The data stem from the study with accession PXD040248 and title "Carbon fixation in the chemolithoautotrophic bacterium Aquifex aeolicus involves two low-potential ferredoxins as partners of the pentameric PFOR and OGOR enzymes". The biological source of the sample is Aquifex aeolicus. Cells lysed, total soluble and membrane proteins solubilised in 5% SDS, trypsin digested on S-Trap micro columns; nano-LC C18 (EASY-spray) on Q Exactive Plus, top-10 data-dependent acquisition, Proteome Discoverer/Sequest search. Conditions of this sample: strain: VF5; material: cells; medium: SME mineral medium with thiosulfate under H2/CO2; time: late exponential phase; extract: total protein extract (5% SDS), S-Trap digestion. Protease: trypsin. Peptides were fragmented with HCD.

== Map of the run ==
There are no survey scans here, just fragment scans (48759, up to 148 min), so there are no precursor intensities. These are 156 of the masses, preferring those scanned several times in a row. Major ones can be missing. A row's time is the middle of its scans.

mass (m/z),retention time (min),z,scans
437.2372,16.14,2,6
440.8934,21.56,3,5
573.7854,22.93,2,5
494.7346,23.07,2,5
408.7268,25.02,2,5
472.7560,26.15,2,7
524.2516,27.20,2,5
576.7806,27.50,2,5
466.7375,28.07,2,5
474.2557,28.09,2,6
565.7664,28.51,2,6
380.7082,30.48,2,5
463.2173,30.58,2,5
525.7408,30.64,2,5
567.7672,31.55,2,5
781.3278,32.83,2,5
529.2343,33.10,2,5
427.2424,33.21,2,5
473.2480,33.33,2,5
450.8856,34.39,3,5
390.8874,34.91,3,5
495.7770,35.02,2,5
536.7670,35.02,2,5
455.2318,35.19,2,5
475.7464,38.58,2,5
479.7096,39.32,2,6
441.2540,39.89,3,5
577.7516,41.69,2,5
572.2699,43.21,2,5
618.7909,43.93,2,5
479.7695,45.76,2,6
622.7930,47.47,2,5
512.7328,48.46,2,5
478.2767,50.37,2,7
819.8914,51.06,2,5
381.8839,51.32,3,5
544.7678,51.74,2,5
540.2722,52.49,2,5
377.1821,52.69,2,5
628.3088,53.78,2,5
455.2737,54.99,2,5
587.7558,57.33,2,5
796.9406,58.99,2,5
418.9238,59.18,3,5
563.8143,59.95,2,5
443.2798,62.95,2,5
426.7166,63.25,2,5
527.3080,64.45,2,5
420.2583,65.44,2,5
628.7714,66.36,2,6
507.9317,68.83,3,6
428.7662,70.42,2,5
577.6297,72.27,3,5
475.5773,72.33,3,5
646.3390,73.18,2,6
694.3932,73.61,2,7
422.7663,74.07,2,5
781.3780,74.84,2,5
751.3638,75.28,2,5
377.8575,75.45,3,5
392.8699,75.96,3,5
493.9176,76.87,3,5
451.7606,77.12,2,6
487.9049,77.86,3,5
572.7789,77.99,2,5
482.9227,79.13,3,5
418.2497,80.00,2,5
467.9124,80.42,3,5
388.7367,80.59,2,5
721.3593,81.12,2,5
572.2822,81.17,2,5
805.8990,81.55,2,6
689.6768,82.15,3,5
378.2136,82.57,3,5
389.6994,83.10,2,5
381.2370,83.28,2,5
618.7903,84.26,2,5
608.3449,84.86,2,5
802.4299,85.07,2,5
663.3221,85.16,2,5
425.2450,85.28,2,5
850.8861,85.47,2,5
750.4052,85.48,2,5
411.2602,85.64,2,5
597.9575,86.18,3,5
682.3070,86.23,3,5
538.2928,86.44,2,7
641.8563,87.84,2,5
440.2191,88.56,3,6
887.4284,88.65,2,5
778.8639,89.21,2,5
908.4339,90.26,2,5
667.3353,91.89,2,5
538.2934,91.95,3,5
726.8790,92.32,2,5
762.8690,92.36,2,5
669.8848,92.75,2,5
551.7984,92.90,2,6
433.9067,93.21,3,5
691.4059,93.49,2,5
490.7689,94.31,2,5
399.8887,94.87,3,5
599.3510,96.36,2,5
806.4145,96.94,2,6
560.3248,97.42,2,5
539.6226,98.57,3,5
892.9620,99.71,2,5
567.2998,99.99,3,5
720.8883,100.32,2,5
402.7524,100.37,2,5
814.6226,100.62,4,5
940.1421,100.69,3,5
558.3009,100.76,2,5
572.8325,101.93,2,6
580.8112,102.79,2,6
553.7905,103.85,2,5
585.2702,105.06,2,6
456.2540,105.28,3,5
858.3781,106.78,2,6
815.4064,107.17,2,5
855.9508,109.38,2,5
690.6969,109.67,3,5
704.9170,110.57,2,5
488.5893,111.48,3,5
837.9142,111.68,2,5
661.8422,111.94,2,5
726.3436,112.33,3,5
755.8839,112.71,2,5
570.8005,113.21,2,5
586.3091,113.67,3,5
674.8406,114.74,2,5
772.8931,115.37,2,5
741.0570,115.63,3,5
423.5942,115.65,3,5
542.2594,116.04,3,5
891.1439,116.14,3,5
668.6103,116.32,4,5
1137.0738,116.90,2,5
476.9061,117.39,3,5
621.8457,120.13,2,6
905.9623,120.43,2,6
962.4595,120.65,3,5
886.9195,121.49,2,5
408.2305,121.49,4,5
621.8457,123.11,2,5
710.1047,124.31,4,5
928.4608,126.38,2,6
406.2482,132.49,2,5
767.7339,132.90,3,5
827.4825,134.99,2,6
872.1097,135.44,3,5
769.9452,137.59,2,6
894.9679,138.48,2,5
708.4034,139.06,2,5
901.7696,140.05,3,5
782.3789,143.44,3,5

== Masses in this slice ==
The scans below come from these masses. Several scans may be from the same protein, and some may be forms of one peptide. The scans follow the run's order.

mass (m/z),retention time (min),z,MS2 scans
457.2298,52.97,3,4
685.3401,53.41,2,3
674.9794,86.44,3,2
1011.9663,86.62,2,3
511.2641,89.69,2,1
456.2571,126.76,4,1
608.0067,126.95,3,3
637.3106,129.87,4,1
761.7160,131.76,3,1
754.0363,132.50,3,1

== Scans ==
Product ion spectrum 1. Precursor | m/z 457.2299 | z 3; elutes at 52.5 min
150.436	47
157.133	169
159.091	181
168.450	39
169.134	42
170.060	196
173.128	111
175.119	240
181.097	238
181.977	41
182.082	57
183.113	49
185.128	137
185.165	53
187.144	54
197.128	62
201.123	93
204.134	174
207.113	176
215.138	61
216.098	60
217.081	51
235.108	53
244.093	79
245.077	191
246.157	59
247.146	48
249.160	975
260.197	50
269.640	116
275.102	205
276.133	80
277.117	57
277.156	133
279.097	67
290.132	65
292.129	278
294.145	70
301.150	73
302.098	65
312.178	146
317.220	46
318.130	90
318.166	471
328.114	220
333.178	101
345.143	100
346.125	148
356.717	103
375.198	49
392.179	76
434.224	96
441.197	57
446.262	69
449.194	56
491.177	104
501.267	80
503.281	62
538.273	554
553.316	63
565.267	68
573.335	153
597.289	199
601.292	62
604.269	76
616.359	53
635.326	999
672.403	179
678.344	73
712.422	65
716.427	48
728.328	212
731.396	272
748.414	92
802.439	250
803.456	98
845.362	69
Rank 1: IYDETLPPEHR 0.99
Protein: DMSO reductase chain B (dmsB1, O67279)
Marked peaks:
175.119: y1
312.178: y2
538.273: y4
269.640: y4++
635.326: y5
318.166: y5++
748.414: y6
277.156: b2
392.179: b3
604.269: b5-H2O
249.160: a2
328.114: internal DET-H2O
346.125: internal DET
Apparently also in the isolation window: WMYTEGK, 2+, precursor 457.71. Ions: y2 204.134, y3 333.178, y4 434.224, y5 597.289, y6 728.328

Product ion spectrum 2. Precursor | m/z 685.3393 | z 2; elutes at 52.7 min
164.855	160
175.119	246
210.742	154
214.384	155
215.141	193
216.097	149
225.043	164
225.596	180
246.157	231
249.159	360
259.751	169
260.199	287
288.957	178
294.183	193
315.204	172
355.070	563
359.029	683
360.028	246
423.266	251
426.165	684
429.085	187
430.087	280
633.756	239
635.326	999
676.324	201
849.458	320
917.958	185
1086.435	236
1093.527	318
Rank 1: IYDETLPPEHR 0.90
Protein: DMSO reductase chain B (dmsB1, O67279)
Marked peaks:
175.119: y1
635.326: y5
849.458: y7
1093.527: y9
249.159: a2
676.324: prec-H2O++

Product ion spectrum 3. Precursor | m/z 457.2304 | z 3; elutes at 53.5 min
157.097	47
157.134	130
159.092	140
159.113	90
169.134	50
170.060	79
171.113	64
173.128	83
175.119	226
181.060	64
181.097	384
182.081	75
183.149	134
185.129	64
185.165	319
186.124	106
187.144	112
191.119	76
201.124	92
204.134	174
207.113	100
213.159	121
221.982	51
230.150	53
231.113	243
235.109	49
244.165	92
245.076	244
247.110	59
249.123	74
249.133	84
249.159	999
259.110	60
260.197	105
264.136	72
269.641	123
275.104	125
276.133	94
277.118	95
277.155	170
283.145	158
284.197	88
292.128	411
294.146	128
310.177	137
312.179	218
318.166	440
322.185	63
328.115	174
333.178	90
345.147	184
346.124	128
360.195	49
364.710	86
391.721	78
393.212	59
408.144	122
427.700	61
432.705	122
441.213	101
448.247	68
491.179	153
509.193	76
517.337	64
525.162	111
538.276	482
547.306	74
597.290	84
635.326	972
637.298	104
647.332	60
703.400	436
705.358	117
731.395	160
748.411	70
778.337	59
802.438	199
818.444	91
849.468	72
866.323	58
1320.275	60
Same precursor as scan 1. Shared peaks include that scan's b2, y1, y2, y4, y4++, y5, y5++ and y6.
Rank 1: IYDETLPPEHR 0.99
Protein: DMSO reductase chain B (dmsB1, O67279)
Marked peaks:
175.119: y1
312.179: y2
441.213: y3
538.276: y4
269.641: y4++
635.326: y5
318.166: y5++
748.411: y6
849.468: y7
277.155: b2
731.395: y6-NH3
249.159: a2
328.115: internal DET-H2O
346.124: internal DET
408.144: internal YDE

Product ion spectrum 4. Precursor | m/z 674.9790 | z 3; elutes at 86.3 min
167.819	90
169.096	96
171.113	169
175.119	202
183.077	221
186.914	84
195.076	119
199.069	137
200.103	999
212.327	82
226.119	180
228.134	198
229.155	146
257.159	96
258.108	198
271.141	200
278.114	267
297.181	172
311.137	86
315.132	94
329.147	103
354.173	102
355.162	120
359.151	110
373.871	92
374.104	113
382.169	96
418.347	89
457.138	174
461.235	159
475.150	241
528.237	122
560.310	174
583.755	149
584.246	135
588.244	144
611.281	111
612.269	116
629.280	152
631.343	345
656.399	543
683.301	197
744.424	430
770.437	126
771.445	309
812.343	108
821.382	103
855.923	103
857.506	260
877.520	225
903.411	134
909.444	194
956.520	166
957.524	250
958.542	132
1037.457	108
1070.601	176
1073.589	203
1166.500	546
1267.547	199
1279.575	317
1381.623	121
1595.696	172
Rank 1: AQAQETPQEEVTHSEELP 0.90
Protein: DMSO reductase chain B (dmsB1, O67279)
Marked peaks:
229.155: y2
200.103: b2
271.141: b3
528.237: b5
629.280: b6
1279.575: y11-H2O
903.411: y16-H2O++
183.077: b2-NH3
382.169: b4-NH3
611.281: b6-H2O
612.269: b6-NH3
311.137: internal AQE-H2O
329.147: internal AQE
355.162: internal PQE

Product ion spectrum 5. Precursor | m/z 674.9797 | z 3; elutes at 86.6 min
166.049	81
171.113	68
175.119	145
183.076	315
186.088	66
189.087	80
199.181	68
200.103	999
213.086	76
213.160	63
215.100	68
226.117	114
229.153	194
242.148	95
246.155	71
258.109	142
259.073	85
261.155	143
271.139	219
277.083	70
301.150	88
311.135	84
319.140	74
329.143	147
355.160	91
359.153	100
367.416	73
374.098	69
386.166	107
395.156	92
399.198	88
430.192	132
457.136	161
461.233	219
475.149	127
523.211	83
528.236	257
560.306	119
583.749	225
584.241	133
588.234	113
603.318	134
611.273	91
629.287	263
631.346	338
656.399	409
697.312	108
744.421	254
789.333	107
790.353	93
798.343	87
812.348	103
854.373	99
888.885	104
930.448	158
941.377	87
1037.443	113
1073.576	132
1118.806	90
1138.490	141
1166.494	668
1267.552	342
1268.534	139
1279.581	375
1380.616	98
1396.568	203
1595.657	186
The same precursor as scan 4 and at about the same time. Recurring here: scan 4's b2, b3, b5, b6 and y2.
Rank 1: AQAQETPQEEVTHSEELP 0.90
Protein: DMSO reductase chain B (dmsB1, O67279)
Marked peaks:
229.153: y2
200.103: b2
271.139: b3
399.198: b4
528.236: b5
629.287: b6
1279.581: y11-H2O
183.076: b2-NH3
611.273: b6-H2O
888.885: b16-H2O++
311.135: internal AQE-H2O
329.143: internal AQE
355.160: internal PQE
359.153: internal QET
430.192: internal AQET

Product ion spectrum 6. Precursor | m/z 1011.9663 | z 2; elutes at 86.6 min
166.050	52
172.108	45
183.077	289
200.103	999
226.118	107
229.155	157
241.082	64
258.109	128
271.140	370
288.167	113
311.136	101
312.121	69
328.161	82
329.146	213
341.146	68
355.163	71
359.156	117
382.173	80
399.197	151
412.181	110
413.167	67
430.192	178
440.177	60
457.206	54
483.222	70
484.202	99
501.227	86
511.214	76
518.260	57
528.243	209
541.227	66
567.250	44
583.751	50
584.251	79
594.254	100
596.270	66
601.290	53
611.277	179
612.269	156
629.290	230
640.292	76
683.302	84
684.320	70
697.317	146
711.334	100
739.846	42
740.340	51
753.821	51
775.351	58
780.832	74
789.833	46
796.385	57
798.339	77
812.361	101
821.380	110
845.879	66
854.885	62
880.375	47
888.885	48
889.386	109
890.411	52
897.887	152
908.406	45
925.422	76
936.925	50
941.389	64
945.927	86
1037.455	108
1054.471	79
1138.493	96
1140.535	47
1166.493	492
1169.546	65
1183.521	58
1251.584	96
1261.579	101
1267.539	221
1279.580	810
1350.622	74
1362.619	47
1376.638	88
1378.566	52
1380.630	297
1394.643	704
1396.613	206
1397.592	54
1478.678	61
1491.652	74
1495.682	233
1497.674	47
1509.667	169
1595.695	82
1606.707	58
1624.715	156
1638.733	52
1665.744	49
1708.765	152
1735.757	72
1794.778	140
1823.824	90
Same neutral mass as scan 5, in a different charge state and at about the same time. The peaks in common include that scan's b2, b3, b4, b5, b6 and y2.
Rank 1: AQAQETPQEEVTHSEELP 0.99
Protein: DMSO reductase chain B (dmsB1, O67279)
Marked peaks:
229.155: y2
711.334: y6
1169.546: y10
1394.643: y12
1495.682: y13
1624.715: y14
1823.824: y16
200.103: b2
271.140: b3
399.197: b4
528.243: b5
629.290: b6
1665.744: b15
1794.778: b16
897.887: b16++
1279.580: y11-H2O
640.292: y11-H2O++
1376.638: y12-H2O
1478.678: y13-NH3
739.846: y13-NH3++
1606.707: y14-H2O
1735.757: y15-NH3
183.077: b2-NH3
382.173: b4-NH3
511.214: b5-NH3
611.277: b6-H2O
612.269: b6-NH3
888.885: b16-H2O++
889.386: b16-NH3++
945.927: b17-NH3++
172.108: a2
601.290: a6
226.118: internal PQ
258.109: internal QE
311.136: internal AQE-H2O
328.161: internal QAQ
329.146: internal AQE
341.146: internal QET-H2O
355.163: internal PQE
359.156: internal QET
430.192: internal AQET
457.206: internal QAQE
484.202: internal PQEE
684.320: internal PQEEVT

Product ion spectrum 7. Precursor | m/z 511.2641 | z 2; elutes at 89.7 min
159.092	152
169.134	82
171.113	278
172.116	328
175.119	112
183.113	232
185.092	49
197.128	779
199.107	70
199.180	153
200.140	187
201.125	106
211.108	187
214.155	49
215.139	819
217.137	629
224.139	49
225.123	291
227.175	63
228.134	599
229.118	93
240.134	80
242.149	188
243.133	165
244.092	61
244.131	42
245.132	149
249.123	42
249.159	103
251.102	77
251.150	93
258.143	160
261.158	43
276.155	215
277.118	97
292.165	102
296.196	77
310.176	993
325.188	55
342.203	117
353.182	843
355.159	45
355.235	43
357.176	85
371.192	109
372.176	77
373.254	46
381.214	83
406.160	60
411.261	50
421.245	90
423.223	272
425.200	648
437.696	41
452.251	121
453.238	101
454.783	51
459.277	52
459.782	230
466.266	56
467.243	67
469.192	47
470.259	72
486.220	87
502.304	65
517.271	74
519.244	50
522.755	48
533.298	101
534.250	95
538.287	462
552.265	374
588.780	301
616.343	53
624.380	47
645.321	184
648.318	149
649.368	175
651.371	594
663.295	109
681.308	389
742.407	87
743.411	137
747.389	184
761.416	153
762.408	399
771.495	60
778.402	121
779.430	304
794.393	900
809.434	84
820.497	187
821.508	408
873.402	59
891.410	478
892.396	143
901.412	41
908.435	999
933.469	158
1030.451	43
Rank 1: INLEEFEK 0.99
Protein: DMSO reductase chain B (dmsB1, O67279)
Marked peaks:
276.155: y2
423.223: y3
552.265: y4
681.308: y5
794.393: y6
908.435: y7
228.134: b2
470.259: b4
258.143: y2-H2O
534.250: y4-H2O
663.295: y5-H2O
891.410: y7-NH3
211.108: b2-NH3
452.251: b4-H2O
453.238: b4-NH3
200.140: a2
357.176: internal NLE
372.176: internal LEE
406.160: internal EEF
486.220: internal NLEE
519.244: internal LEEF
Apparently also in the isolation window: ELQLIDYK, 2+, precursor 511.28. Ions: b2 243.133, y2 310.176, b3 371.192, y3 425.200, y4 538.287, y5 651.371, y6 779.430

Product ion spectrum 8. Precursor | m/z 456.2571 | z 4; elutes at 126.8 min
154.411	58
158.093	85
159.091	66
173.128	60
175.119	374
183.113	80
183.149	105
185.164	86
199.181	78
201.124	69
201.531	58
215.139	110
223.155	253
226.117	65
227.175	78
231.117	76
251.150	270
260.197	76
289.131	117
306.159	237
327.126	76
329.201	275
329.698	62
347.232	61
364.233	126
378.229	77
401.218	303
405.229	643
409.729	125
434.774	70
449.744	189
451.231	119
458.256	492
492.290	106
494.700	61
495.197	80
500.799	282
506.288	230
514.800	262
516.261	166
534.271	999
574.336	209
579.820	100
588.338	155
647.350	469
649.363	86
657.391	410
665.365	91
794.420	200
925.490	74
Rank 1: HILKPDNPLFLEVMR 0.99
Protein: DMSO reductase chain B (dmsB1, O67279)
Marked peaks:
175.119: y1
306.159: y2
405.229: y3
534.271: y4
647.350: y5
794.420: y6
251.150: b2
364.233: b3
409.729: b7++
458.256: b8++
514.800: b9++
506.288: b13+++
158.093: y1-NH3
289.131: y2-NH3
516.261: y4-H2O
401.218: b7-NH3++
449.744: b8-NH3++
579.820: b10-NH3++
223.155: a2
199.181: internal IL-CO
227.175: internal IL
231.117: internal VM

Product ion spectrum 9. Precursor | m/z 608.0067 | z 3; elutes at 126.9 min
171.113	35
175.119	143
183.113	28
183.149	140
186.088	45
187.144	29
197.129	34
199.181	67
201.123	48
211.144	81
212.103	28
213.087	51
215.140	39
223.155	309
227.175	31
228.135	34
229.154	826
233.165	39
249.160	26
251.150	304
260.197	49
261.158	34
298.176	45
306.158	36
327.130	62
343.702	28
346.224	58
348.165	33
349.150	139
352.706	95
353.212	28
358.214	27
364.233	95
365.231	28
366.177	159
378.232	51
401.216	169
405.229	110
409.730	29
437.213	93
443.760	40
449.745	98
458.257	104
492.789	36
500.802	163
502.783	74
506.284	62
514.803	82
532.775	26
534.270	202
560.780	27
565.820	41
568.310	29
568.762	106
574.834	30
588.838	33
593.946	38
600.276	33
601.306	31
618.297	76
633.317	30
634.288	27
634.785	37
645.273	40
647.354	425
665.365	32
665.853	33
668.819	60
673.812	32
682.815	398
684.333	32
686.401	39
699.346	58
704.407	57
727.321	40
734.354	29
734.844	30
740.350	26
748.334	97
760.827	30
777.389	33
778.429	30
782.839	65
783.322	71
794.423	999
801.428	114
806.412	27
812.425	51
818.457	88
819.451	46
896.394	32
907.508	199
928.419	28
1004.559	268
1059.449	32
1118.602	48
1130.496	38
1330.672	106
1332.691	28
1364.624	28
Same neutral mass as scan 8, in a different charge state and at about the same time. The peaks in common include that scan's b8++, b9++, y1, y2, y3, y4, y5 and y6.
Rank 1: HILKPDNPLFLEVMR 0.99
Protein: DMSO reductase chain B (dmsB1, O67279)
Marked peaks:
175.119: y1
306.158: y2
405.229: y3
534.270: y4
647.354: y5
794.423: y6
907.508: y7
1004.559: y8
502.783: y8++
1118.602: y9
1330.672: y11
665.853: y11++
251.150: b2
364.233: b3
704.407: b6
352.706: b6++
818.457: b7
409.730: b7++
458.257: b8++
514.803: b9++
777.389: y6-NH3
346.224: b3-H2O
686.401: b6-H2O
343.702: b6-H2O++
801.428: b7-NH3
401.216: b7-NH3++
449.745: b8-NH3++
506.284: b9-NH3++
223.155: a2
183.149: internal PL-CO
199.181: internal IL-CO
211.144: internal PL
212.103: internal NP
213.087: internal PD
227.175: internal IL
233.165: internal LF-CO
261.158: internal LF
327.130: internal PDN
358.214: internal PLF
684.333: internal PDNPLF

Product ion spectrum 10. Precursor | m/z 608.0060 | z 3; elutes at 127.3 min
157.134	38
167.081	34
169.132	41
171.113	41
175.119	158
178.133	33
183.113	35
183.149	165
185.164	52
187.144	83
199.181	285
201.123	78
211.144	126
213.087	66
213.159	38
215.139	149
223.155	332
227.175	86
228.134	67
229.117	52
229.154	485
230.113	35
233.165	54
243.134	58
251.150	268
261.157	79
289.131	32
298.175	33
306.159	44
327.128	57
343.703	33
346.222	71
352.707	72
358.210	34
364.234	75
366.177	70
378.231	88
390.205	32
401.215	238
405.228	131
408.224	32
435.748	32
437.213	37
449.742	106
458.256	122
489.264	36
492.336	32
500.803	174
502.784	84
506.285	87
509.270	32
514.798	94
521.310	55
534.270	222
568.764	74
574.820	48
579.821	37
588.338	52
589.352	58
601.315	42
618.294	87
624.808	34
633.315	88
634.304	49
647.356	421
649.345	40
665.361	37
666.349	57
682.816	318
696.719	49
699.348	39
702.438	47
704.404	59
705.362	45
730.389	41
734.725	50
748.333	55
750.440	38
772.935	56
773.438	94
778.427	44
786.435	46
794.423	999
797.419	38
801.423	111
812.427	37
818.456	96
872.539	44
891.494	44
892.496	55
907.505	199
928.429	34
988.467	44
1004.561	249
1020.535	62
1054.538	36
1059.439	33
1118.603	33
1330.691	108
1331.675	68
Same precursor as scan 9 and at about the same time. The peaks in common include that scan's y4, y5, y6, y7, y8, y8++, y9 and y11.
Rank 1: HILKPDNPLFLEVMR 0.99
Protein: DMSO reductase chain B (dmsB1, O67279)
Marked peaks:
175.119: y1
306.159: y2
405.228: y3
534.270: y4
647.356: y5
794.423: y6
907.505: y7
1004.561: y8
502.784: y8++
1118.603: y9
1330.691: y11
786.435: y13++
251.150: b2
364.234: b3
704.404: b6
352.707: b6++
818.456: b7
458.256: b8++
514.798: b9++
588.338: b10++
289.131: y2-NH3
346.222: b3-H2O
343.703: b6-H2O++
801.423: b7-NH3
401.215: b7-NH3++
449.742: b8-NH3++
506.285: b9-NH3++
579.821: b10-NH3++
223.155: a2
183.149: internal PL-CO
199.181: internal IL-CO
201.123: internal EV-CO
211.144: internal PL
213.087: internal PD
215.139: internal LE-CO
227.175: internal IL
229.117: internal EV
243.134: internal LE
327.128: internal PDN
358.210: internal PLF
390.205: internal FLE

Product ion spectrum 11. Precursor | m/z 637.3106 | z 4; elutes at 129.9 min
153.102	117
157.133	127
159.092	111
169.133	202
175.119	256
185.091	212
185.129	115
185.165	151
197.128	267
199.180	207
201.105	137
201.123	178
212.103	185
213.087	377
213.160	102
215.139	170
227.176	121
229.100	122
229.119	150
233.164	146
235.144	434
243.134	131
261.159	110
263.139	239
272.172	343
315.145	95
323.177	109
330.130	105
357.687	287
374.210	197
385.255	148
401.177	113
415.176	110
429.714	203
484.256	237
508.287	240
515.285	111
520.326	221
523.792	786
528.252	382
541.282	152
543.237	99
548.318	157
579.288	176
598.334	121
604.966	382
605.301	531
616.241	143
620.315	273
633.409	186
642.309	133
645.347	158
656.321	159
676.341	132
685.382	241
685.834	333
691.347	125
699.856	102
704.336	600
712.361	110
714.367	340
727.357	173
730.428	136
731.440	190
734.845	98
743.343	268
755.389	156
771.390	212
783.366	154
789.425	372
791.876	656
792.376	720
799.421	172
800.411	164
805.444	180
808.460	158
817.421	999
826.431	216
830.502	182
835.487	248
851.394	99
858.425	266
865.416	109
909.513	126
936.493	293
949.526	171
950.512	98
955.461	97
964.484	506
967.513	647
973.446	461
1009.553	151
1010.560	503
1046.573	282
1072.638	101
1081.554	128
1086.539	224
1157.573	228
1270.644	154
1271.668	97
Rank 1: ERN[+0.9840]GFVLFPDMGTNPANHYLPR 0.95
Protein: DMSO reductase chain B (dmsB1, O67279)
Marked peaks:
175.119: y1
272.172: y2
385.255: y3
548.318: y4
685.382: y5
799.421: y6
967.513: y8
484.256: y8++
323.177: y8+++
1081.554: y9
541.282: y9++
620.315: y11++
685.834: y12++
743.343: y13++
791.876: y14++
528.252: y14+++
865.416: y15++
401.177: b3
704.336: b6
817.421: b7
964.484: b8
734.845: y13-NH3++
783.366: y14-NH3++
676.341: a6
789.425: a7
936.493: a8
374.210: internal YLP
415.176: internal NHY
616.241: internal PDMGTN
792.376: y14++ iso1

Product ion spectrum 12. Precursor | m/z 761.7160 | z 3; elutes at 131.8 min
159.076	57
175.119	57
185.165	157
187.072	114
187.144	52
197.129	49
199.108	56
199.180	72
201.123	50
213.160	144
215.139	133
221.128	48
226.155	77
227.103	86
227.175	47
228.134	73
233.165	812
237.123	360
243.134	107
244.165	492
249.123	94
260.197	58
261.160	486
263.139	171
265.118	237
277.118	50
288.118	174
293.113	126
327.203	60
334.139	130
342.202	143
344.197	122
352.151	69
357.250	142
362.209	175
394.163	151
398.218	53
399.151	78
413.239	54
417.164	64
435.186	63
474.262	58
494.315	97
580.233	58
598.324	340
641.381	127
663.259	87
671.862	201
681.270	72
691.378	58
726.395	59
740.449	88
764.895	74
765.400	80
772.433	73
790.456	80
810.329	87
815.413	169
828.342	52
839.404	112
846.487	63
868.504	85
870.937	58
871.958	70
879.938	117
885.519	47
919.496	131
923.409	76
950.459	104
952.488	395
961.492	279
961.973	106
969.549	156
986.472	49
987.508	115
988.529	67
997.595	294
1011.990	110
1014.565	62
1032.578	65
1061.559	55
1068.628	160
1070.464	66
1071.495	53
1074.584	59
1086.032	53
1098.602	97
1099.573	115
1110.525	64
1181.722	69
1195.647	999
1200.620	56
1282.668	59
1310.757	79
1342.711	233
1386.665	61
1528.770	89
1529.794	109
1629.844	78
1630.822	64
Rank 1: IFTYETGEFPETQVFHLPK 0.99
Protein: DMSO reductase chain B (dmsB1, O67279)
Marked peaks:
244.165: y2
357.250: y3
494.315: y4
641.381: y5
740.449: y6
868.504: y7
969.549: y8
1098.602: y9
1195.647: y10
598.324: y10++
1342.711: y11
671.862: y11++
1528.770: y13
764.895: y13++
1629.844: y14
815.413: y14++
879.938: y15++
1011.990: y17++
261.160: b2
362.209: b3
226.155: y2-H2O
870.937: y15-H2O++
344.197: b3-H2O
923.409: b8-H2O
1070.464: b9-H2O
233.165: a2
159.076: internal TG
187.072: internal GE
199.108: internal PE-CO
221.128: internal FT-CO
227.103: internal PE
228.134: internal QV
237.123: internal TY-CO
249.123: internal FT
265.118: internal TY
277.118: internal EF
288.118: internal ETG
293.113: internal YE
334.139: internal GEF
394.163: internal TYE
398.218: internal FHL
417.164: internal ETGE
435.186: internal TGEF
765.400: y13++ iso1

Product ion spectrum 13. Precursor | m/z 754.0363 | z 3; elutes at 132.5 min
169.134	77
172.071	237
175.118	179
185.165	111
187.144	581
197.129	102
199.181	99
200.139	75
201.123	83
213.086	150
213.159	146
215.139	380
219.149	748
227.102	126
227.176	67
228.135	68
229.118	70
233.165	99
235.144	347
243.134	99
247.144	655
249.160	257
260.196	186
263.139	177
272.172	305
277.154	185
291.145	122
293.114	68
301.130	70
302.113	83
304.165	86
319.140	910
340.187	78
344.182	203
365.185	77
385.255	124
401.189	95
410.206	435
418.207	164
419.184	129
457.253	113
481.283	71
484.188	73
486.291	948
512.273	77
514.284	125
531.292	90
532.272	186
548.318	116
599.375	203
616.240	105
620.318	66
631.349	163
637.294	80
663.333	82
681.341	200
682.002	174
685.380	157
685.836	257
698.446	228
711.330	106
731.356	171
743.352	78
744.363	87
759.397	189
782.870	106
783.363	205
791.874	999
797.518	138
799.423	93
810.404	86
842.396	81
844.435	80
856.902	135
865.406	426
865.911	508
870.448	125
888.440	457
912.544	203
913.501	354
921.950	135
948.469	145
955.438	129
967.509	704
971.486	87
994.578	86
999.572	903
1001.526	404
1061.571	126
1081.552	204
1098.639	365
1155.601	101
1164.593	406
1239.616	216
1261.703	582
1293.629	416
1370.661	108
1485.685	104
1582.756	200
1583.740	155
Compared with scan 11, the neutral mass is about 286.13 Da lighter. Recurring here: scan 11's y6, y8, y9, y11++, y12++, y13++, y14++ and y15++. Shifted by that mass: that scan's b6 to 418.207 (b4 here), b7 to 531.292 (b5 here).
Rank 1: NGFVLFPDMGTNPANHYLPR 0.99
Protein: DMSO reductase chain B (dmsB1, O67279)
Marked peaks:
175.118: y1
272.172: y2
385.255: y3
548.318: y4
685.380: y5
799.423: y6
870.448: y7
967.509: y8
1081.552: y9
1239.616: y11
620.318: y11++
1370.661: y12
685.836: y12++
1485.685: y13
743.352: y13++
1582.756: y14
791.874: y14++
865.406: y15++
921.950: y16++
971.486: y17++
172.071: b2
319.140: b3
418.207: b4
531.292: b5
856.902: b16++
1164.593: y10-H2O
782.870: y14-H2O++
783.363: y14-NH3++
301.130: b3-H2O
302.113: b3-NH3
291.145: a3
304.165: internal GFV
616.240: internal PDMGTN
865.911: y15++ iso1
Apparently also in the isolation window: FVYVSDVVLPEIK, 2+, precursor 754.42. Ions: b2 247.144, y2 260.196, b3 410.206, y4 486.291, y5 599.375, y6 698.446, b6 711.330, b7 810.404, y8 912.544, y9 999.572, y10 1098.639, y11 1261.703

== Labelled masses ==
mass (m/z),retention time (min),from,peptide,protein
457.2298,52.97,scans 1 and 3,IYDETLPPEHR,dmsB1
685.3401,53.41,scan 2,IYDETLPPEHR,dmsB1
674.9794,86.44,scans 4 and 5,AQAQETPQEEVTHSEELP,dmsB1
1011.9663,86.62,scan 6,AQAQETPQEEVTHSEELP,dmsB1
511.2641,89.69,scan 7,INLEEFEK,dmsB1
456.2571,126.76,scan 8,HILKPDNPLFLEVMR,dmsB1
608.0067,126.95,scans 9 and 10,HILKPDNPLFLEVMR,dmsB1
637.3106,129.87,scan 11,ERN[+0.9840]GFVLFPDMGTNPANHYLPR,dmsB1
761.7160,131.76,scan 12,IFTYETGEFPETQVFHLPK,dmsB1
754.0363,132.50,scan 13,NGFVLFPDMGTNPANHYLPR,dmsB1

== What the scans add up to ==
- Scans 1, 2, 3, 4, 5, 6, 7, 8, 9, 10, 11, 12 and 13: 7 peptides of DMSO reductase chain B (dmsB1, O67279). These scans cover residues 53-71, 140-150, 181-202, 207-229 and 237-254 of its 254 residues.